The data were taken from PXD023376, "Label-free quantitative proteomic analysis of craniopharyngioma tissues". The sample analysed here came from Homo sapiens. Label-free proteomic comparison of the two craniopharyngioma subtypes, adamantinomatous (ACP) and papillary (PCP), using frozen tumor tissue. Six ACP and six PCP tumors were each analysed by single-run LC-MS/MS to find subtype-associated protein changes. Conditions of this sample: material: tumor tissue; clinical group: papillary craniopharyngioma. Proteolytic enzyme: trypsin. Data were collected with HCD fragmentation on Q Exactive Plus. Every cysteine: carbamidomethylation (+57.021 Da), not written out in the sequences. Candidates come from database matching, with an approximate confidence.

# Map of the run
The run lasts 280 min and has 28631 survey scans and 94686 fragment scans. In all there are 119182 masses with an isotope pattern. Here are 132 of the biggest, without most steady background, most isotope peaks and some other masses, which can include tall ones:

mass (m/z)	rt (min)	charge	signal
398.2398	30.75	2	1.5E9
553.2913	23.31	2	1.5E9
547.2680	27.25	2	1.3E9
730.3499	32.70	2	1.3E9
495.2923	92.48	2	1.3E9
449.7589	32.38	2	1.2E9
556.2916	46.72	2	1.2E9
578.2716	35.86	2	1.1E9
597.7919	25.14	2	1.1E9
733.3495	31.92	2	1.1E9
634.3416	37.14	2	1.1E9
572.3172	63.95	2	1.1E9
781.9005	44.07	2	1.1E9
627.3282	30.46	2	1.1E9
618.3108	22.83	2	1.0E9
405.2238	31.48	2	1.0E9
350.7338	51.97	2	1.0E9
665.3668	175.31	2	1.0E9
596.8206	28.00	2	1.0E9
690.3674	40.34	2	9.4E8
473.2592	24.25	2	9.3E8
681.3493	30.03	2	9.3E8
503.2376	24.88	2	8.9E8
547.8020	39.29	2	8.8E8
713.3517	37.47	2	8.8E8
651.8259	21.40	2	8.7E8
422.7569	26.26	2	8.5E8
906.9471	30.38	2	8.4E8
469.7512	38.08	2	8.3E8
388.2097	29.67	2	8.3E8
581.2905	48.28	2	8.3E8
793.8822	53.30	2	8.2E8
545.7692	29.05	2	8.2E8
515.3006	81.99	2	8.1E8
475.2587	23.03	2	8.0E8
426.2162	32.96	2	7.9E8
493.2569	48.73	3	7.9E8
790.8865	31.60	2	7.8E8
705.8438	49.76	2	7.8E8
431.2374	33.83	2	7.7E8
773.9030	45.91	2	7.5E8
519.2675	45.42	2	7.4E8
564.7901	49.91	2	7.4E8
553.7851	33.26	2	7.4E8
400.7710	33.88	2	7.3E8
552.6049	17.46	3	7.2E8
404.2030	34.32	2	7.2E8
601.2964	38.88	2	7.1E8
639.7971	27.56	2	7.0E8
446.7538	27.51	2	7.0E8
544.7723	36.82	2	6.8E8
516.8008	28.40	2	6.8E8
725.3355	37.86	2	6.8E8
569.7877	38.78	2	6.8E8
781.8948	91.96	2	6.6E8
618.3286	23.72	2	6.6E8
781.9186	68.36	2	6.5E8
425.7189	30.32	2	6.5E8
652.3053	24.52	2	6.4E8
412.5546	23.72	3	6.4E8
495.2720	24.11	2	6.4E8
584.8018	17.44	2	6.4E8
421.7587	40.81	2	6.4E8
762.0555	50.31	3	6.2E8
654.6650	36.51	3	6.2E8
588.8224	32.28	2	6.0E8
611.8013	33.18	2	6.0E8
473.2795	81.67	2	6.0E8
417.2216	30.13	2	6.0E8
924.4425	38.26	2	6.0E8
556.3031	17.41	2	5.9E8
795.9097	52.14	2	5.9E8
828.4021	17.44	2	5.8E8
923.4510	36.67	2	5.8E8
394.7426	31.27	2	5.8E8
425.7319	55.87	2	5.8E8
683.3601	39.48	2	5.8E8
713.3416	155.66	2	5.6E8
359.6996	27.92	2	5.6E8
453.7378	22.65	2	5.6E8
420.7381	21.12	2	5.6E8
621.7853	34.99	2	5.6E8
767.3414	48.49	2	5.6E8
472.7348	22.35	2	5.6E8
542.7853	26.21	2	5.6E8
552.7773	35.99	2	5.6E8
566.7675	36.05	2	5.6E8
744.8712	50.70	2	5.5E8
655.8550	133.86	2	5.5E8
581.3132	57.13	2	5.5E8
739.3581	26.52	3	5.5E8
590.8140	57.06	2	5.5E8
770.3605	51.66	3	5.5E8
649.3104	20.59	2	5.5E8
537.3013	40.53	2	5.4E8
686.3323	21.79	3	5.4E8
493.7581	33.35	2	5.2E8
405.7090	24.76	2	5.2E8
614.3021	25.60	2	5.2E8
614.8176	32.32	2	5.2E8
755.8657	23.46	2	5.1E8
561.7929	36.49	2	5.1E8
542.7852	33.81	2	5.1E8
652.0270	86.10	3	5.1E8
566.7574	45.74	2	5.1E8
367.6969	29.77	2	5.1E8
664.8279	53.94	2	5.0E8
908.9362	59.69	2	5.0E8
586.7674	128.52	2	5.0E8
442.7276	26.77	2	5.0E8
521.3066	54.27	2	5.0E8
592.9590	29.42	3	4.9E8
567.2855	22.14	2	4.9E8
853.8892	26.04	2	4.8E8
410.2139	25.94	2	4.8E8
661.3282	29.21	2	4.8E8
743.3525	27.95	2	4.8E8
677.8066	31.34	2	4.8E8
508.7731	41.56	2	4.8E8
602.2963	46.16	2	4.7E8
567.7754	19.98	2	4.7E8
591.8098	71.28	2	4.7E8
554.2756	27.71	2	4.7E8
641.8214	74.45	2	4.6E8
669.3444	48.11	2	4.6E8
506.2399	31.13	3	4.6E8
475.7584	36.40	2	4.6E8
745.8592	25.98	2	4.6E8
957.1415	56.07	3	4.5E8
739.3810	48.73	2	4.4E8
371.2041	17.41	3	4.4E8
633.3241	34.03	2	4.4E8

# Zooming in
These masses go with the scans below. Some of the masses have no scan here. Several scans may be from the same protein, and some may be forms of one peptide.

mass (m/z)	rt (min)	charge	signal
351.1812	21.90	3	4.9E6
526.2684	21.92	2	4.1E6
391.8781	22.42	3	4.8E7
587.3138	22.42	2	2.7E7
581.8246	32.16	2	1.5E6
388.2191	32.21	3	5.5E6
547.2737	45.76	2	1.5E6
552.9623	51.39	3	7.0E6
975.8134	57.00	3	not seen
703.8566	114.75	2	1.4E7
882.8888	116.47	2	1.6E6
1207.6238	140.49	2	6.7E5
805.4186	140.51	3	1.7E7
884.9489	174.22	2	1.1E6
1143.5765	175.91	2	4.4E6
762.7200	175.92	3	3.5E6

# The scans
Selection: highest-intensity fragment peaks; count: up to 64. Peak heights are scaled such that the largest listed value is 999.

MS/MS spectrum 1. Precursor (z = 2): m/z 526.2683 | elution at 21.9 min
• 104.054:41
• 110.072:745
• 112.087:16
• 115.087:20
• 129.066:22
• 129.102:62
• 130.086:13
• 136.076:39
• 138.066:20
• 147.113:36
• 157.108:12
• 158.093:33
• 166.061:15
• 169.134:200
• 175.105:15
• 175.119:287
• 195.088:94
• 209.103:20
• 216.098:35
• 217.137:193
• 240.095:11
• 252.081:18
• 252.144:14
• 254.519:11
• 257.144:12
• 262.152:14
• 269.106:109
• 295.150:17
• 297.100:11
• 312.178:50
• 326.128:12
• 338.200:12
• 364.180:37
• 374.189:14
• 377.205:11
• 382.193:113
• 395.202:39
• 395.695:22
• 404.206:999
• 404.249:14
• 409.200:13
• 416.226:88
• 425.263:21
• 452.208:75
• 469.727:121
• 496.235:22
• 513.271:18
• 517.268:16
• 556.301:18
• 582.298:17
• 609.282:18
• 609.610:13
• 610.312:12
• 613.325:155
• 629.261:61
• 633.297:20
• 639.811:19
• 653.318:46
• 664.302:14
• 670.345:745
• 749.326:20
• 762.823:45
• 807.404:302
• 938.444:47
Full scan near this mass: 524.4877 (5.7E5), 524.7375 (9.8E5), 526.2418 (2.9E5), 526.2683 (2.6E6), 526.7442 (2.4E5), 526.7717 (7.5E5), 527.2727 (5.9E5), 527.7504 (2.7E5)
Annotation:
y1 175.119
y2 312.178
y3 425.263
y4 556.301
y5 613.325
y6 670.345
y7 807.404
y7^2 404.206
y8 938.444
y8^2 469.727
b3 382.193
b5 496.235
y1-H2O 157.108
y1-NH3 158.093
y2-NH3 295.150
y6-NH3 653.318
y7-NH3^2 395.695
b3-H2O 364.180
a2 217.137
p-H2O^2 517.268
int(HG) 195.088
int(MH) 269.106
int(MHG) 326.128
imm. M 104.054
imm. H 110.072
imm. R-NH3 112.087
Rank 1: IMHGGMIHR (very high, 99%)

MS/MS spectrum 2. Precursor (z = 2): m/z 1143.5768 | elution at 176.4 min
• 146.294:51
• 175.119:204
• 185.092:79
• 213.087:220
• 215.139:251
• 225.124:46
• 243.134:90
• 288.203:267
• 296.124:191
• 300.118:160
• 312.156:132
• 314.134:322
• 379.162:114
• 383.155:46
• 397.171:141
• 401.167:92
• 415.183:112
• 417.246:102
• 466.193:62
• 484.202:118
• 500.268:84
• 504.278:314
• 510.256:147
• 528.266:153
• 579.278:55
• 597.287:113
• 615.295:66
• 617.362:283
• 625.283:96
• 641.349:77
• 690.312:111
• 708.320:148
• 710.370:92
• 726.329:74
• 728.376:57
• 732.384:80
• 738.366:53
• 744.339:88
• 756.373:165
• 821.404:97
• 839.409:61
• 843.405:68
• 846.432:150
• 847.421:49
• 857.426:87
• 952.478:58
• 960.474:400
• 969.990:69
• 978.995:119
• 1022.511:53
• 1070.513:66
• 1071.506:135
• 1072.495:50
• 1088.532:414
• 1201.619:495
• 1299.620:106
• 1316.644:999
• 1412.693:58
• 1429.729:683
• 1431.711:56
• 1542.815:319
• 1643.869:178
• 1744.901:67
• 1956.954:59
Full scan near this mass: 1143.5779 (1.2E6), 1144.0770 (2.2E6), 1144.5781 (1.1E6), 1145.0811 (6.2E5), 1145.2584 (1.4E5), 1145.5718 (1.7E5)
Annotation:
y1 175.119
y2 288.203
y3 417.246
y4 504.278
y5 617.362
y6 732.384
y7 846.432
y8 960.474
y9 1088.532
y10 1201.619
y11 1316.644
y12 1429.729
y13 1542.815
y14 1643.869
y15 1744.901
y17^2 978.995
y18^2 1022.511
b2 243.134
b7 744.339
b8 857.426
y9-H2O 1070.513
y9-NH3 1071.506
y11-NH3 1299.620
y12-NH3 1412.693
y17-H2O^2 969.990
b2-H2O 225.124
b3-H2O 312.156
b6-H2O 625.283
b7-H2O 726.329
b8-H2O 839.409
a2 215.139
int(SP) 185.092
int(PD) 213.087
int(PDT-H2O) 296.124
int(SPD) 300.118
int(PDT) 314.134
int(SPDT) 401.167
int(PDTT) 415.183
int(PDTTL) 528.266
int(PDTTLL) 641.349
Rank 1: EISPDTTLLDLQNNDISELR (very high, 99%)

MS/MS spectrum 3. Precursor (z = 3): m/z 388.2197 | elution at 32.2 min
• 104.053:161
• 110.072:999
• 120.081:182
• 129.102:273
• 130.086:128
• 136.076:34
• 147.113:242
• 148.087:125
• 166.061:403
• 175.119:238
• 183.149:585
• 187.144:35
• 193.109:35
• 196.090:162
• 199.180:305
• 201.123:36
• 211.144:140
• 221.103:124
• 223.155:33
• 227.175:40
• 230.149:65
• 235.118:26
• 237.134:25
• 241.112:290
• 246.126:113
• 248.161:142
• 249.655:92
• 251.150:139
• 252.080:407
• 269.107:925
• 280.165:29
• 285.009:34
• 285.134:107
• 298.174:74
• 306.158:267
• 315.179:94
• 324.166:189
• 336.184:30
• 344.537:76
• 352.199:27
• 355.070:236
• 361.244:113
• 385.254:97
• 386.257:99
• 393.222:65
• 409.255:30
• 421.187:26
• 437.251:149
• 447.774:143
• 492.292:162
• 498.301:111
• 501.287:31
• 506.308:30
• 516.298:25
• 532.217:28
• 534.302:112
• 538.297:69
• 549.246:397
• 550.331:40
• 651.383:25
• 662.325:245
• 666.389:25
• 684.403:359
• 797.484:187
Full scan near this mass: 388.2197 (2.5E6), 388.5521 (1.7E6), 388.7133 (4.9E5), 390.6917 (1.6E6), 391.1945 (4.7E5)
Annotation:
y1 147.113
y2 248.161
y3 361.244
y4 498.301
y4^2 249.655
y6 684.403
y7 797.484
y8^2 447.774
y9^2 516.298
y9^3 344.537
b2 269.107
y1-H2O 129.102
y1-NH3 130.086
y2-H2O 230.149
y6-H2O 666.389
b6-H2O^2 324.166
a2 241.112
int(PL-CO) 183.149
int(LS) 201.123
int(PL) 211.144
int(HL-CO) 223.155
int(HP) 235.118
int(VH) 237.134
int(HL) 251.150
int(PLS-H2O) 280.165
int(PLS) 298.174
int(HLT) 352.199
int(LSVH) 437.251
int(PLSVH) 534.302
imm. M 104.053
imm. H 110.072
Rank 1: MHPLSVHLTK (very high, 99%)

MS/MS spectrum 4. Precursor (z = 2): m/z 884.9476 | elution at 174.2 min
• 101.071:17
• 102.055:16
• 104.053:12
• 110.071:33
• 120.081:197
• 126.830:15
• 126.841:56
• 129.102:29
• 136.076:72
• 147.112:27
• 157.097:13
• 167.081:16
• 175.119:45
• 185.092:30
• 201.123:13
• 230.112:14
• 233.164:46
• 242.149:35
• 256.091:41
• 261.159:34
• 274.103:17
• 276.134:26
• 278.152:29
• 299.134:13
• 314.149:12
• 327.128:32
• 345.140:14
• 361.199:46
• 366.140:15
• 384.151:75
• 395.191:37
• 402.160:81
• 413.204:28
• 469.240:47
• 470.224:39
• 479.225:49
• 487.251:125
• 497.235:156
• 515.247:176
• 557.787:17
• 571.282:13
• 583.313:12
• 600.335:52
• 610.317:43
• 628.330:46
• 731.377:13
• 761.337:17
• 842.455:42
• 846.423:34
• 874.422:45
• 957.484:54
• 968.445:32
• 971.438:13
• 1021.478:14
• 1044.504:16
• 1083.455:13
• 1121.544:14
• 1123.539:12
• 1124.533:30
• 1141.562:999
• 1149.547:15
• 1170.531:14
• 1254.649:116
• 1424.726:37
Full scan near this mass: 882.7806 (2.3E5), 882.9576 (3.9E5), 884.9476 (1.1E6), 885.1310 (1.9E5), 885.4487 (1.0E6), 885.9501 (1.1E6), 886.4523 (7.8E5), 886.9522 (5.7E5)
Annotation:
y1 175.119
y2 361.199
y5 731.377
y7 957.484
y8 1044.504
y9 1141.562
y9^2 571.282
y10 1254.649
y12 1424.726
b3 274.103
b4 345.140
b5 402.160
b6 515.247
b7 628.330
y9-H2O 1123.539
y9-NH3 1124.533
b3-H2O 256.091
b4-H2O 327.128
b5-H2O 384.151
b6-H2O 497.235
b7-H2O 610.317
b11-NH3 1021.478
a6 487.251
a7 600.335
int(PS-CO) 157.097
int(PS-H2O) 167.081
int(PS) 185.092
int(GTA) 230.112
int(LQ) 242.149
imm. Q 101.071
imm. E 102.055
Rank 1: N[Deamidated]GTAGLIPSPELQEWR (very high, 99%)

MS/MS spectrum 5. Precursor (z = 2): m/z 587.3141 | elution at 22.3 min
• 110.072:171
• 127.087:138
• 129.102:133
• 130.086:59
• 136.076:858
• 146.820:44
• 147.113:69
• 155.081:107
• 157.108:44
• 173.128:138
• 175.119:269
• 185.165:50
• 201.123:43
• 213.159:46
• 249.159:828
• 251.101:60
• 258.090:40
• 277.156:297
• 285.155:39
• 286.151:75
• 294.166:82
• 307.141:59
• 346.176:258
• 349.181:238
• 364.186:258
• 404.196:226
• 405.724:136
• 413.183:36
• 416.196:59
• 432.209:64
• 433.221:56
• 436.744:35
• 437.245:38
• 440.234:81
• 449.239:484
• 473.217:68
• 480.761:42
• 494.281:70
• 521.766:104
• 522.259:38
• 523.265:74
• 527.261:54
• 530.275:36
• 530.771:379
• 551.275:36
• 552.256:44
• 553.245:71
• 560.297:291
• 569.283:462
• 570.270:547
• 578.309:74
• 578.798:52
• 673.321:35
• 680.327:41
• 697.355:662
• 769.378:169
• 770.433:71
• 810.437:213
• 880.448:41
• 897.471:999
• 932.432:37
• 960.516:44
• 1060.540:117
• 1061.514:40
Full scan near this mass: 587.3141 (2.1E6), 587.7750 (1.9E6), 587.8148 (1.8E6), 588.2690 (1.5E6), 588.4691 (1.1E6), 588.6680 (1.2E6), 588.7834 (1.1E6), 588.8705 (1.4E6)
Annotation:
y1 147.113
y2 307.141
y3 404.196
y4 560.297
y5 697.355
y5^2 349.181
y6 810.437
y6^2 405.724
y7 897.471
y7^2 449.239
y8 1060.540
y8^2 530.771
b2 277.156
b3 364.186
b6 770.433
y1-H2O 129.102
y1-NH3 130.086
y5-NH3 680.327
y7-NH3 880.448
y7-H2O^2 440.234
y8-H2O^2 521.766
y8-NH3^2 522.259
b3-H2O 346.176
a2 249.159
p-H2O^2 578.309
p-NH3^2 578.798
int(SI-CO) 173.128
int(SI) 201.123
int(YS) 251.101
int(PC) 258.090
int(HR) 294.166
int(SIHR) 494.281
imm. H 110.072
imm. Y 136.076
Rank 1: LYSIHRPCK (very high, 99%)

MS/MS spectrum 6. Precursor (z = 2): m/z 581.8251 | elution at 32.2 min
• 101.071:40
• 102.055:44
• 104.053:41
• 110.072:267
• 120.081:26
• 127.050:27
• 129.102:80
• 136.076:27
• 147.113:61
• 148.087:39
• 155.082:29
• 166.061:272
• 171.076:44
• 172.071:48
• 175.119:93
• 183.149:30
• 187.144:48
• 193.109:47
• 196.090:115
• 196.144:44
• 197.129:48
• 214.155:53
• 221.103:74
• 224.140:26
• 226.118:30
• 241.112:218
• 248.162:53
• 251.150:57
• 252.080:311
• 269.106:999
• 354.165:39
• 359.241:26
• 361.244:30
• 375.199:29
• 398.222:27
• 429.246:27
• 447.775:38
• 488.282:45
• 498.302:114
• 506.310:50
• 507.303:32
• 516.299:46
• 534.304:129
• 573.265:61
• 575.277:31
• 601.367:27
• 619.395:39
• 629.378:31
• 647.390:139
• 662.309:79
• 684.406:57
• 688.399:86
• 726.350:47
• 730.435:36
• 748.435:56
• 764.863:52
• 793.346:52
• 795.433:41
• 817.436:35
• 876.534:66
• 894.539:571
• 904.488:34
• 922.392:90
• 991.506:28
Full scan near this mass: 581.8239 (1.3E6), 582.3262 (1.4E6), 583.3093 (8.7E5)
Same neutral mass as scan 3, in a different charge state and at about the same time. Shared peaks include scan 3's b2, y1, y2, y3, y4, y6, y8^2 and y9^2.
Annotation:
y1 147.113
y2 248.162
y3 361.244
y4 498.302
y6 684.406
y8 894.539
y8^2 447.775
y9^2 516.299
b2 269.106
y1-H2O 129.102
y8-H2O 876.534
y9-H2O^2 507.303
a2 241.112
int(HL) 251.150
int(PLSVH) 534.304
int(PLSVHL) 647.390
imm. M 104.053
imm. H 110.072
Rank 1: MHPLSVHLTK (very high, 99%)

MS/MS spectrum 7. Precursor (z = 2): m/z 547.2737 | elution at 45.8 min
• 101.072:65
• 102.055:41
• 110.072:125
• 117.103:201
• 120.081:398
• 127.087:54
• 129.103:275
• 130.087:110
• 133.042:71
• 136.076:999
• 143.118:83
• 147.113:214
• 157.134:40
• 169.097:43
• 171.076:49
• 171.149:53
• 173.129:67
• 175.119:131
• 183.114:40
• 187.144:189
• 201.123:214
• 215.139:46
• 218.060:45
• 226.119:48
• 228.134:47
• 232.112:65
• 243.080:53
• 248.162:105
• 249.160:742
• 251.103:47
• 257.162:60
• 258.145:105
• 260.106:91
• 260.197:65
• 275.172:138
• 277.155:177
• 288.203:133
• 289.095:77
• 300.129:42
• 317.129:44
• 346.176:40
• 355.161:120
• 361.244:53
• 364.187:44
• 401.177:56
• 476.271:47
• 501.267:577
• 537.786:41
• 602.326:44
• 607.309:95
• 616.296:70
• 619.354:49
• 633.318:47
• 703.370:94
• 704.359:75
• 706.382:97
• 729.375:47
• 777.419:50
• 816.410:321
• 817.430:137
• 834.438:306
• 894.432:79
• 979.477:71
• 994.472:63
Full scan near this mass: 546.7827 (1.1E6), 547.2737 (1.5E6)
Annotation:
y1 147.113
y2 260.197
y3 361.244
y4 476.271
y5 607.309
y6 706.382
y7 777.419
y8 834.438
y9 994.472
b2 260.106
b3 317.129
y1-H2O 129.103
y1-NH3 130.087
a2 232.112
imm. C(cam) 133.042
Rank 1: VCGAVMDTLK (very high, 99%)

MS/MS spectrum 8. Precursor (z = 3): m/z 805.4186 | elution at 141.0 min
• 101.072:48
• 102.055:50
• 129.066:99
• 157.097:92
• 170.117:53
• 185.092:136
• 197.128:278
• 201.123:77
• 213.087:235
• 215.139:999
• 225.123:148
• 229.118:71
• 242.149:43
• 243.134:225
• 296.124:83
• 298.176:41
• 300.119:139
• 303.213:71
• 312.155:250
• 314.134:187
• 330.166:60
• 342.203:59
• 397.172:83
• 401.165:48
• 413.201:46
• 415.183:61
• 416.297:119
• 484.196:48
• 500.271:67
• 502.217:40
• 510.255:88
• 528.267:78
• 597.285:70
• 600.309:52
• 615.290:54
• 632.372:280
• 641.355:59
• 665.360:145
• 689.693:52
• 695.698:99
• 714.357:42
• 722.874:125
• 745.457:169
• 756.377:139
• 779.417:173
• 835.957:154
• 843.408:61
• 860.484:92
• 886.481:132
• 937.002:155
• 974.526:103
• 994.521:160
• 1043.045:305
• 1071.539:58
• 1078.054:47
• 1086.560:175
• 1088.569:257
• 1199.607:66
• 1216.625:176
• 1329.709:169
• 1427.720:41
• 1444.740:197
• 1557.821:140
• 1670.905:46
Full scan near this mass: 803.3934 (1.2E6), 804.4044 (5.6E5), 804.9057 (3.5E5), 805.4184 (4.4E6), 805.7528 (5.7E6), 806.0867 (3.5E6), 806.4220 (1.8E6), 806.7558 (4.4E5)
Relative to scan 2, the neutral mass is about 128.09 Da heavier. Shared peaks include scan 2's b2. Shifted by that mass: scan 2's y1 to 303.213 (y2 here), y2 to 416.297 (y3 here), y4 to 632.372 (y5 here), y5 to 745.457 (y6 here), y6 to 860.484 (y7 here).
Annotation:
y2 303.213
y3 416.297
y5 632.372
y6 745.457
y7 860.484
y8 974.526
y9 1088.569
y10 1216.625
y11 1329.709
y11^2 665.360
y12 1444.740
y12^2 722.874
y13 1557.821
y13^2 779.417
y14 1670.905
y14^2 835.957
y15^2 886.481
y16^2 937.002
y17^2 994.521
y18^2 1043.045
y18^3 695.698
y19^2 1086.560
b2 243.134
b3 330.166
y9-NH3 1071.539
y10-NH3 1199.607
y10-NH3^2 600.309
y12-NH3 1427.720
y12-NH3^2 714.357
y19-NH3^2 1078.054
b2-H2O 225.123
b3-H2O 312.155
a1 102.055
a2 215.139
int(SP-CO) 157.097
int(SP) 185.092
int(IS) 201.123
int(PD) 213.087
int(LD) 229.118
int(LQ) 242.149
int(PDT-H2O) 296.124
int(ISP) 298.176
int(SPD) 300.119
int(PDT) 314.134
int(LLD) 342.203
int(SPDT) 401.165
int(ISPD) 413.201
int(PDTT) 415.183
int(PDTTL) 528.267
imm. Q 101.072
Rank 1: EISPDTTLLDLQNNDISELRK (very high, 99%)

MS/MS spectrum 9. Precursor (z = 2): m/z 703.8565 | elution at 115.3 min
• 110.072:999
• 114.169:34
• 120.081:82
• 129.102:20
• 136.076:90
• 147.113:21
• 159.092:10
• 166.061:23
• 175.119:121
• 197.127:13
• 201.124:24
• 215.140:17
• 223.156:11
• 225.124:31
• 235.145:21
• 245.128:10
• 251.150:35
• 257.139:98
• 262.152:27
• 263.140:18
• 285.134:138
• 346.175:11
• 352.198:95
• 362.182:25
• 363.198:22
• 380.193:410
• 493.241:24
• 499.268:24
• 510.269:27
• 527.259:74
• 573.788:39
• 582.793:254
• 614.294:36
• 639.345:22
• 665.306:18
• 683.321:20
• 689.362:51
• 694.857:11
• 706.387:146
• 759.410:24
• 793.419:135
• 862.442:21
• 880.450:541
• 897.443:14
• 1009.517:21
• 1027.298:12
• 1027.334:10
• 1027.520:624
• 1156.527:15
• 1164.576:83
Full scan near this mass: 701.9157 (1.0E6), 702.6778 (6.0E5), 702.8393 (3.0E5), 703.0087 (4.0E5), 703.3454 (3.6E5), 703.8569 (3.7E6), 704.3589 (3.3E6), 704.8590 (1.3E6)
Annotation:
y1 175.119
y2 262.152
y3 363.198
y4 510.269
y6 706.387
y7 793.419
y8 880.450
y9 1027.520
y10 1164.576
y10^2 582.793
b3 380.193
b4 527.259
b5 614.294
b8 897.443
y2-NH3 245.128
y3-NH3 346.175
y4-NH3 493.241
y6-NH3 689.362
y8-H2O 862.442
y9-H2O 1009.517
y10-H2O^2 573.788
b2-H2O 225.124
b3-H2O 362.182
b6-H2O 683.321
a2 215.140
a3 352.198
a4 499.268
p-H2O^2 694.857
int(PV) 197.127
int(IH-CO) 223.156
int(IH) 251.150
int(HF-CO) 257.139
int(HF) 285.134
imm. H 110.072
imm. F 120.081
Rank 1: [Acetyl]-SIHFSSPVFTSR (very high, 99%)

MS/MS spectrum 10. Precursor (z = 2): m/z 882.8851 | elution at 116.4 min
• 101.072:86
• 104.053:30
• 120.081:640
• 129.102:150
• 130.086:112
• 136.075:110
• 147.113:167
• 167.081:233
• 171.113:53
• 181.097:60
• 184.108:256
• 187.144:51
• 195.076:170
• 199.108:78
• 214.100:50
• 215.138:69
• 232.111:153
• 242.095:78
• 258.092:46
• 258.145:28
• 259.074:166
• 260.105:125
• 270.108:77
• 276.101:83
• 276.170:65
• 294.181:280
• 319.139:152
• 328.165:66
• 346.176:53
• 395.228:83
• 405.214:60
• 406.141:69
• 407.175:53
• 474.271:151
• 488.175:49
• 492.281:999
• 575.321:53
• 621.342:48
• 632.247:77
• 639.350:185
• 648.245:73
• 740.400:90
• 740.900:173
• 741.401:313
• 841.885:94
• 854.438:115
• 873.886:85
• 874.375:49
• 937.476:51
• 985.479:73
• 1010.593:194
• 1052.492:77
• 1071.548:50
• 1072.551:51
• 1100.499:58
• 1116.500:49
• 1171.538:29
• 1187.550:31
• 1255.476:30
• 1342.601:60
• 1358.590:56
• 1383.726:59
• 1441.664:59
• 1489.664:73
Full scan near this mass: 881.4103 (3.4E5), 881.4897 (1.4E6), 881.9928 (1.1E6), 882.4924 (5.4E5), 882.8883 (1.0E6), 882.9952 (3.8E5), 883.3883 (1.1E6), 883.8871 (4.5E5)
Annotation:
y1 147.113
y2 294.181
y3 395.228
y4 492.281
y5 639.350
y6 740.400
y7 854.438
y8 985.479
y9 1100.499
y10 1171.538
y12 1342.601
y13 1489.664
b2 276.101
y1-H2O 129.102
y1-NH3 130.086
y2-H2O 276.170
y4-H2O 474.271
y5-H2O 621.342
b2-H2O 258.092
b2-NH3 259.074
b3-NH3 406.141
b6-NH3 648.245
b11-H2O 1255.476
a1 101.072
p-H2O^2 873.886
p-NH3^2 874.375
int(PT-CO) 171.113
int(PT-H2O) 181.097
int(PT) 199.108
int(FGN) 319.139
int(TFP-H2O) 328.165
int(TFP) 346.176
imm. M 104.053
imm. F 120.081
Rank 1: QM[Oxidation]FGNADMNTFPTFK (high, 90%)

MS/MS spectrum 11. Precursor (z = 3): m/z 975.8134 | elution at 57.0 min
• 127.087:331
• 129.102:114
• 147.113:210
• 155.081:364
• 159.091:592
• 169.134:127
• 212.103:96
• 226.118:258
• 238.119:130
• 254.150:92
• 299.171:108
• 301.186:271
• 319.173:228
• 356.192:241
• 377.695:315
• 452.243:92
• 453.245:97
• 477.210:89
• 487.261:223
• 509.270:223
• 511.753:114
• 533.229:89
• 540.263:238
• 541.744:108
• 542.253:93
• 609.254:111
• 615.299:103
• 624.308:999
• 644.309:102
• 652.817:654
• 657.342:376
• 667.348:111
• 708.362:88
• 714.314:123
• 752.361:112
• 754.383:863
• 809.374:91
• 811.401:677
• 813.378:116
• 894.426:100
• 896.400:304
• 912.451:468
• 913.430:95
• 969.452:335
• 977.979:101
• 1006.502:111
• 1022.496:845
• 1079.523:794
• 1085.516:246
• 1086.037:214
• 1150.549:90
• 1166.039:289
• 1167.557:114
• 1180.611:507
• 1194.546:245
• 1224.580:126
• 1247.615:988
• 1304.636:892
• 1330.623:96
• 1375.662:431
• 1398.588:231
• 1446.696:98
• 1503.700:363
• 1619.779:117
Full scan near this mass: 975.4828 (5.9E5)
Annotation: nothing assigned
Rank 1: no peptide assigned

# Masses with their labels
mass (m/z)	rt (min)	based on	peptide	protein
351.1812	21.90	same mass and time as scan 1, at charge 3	IMHGGMIHR	CASK
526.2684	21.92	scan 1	IMHGGMIHR	CASK
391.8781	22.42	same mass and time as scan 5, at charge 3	LYSIHRPCK	MFAP2
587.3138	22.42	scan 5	LYSIHRPCK	MFAP2
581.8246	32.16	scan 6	MHPLSVHLTK	LTBP1
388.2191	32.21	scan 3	MHPLSVHLTK	LTBP1
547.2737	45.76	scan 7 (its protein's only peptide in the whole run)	VCGAVMDTLK	ALAS1 (rests on one peptide)
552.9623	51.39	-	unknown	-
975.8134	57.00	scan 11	unknown	-
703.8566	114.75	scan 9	[Acetyl]-SIHFSSPVFTSR	KRT7 (or a close relative)
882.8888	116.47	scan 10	QM[Oxidation]FGNADMNTFPTFK	ATP5PF
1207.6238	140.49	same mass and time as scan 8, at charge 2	EISPDTTLLDLQNNDISELRK	BGN
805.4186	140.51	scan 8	EISPDTTLLDLQNNDISELRK	BGN
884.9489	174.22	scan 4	N[Deamidated]GTAGLIPSPELQEWR	CASK
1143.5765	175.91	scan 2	EISPDTTLLDLQNNDISELR	BGN
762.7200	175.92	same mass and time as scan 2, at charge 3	EISPDTTLLDLQNNDISELR	BGN

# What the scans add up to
- Scans 1 and 4: 2 peptides of Peripheral plasma membrane protein CASK (CASK, O14936). These scans cover residues 518-526 and 666-681 of its 926 residues.
- Scans 2 and 8: 2 peptides of Biglycan (BGN, P21810). These scans cover residues 87-107 of its 368 residues.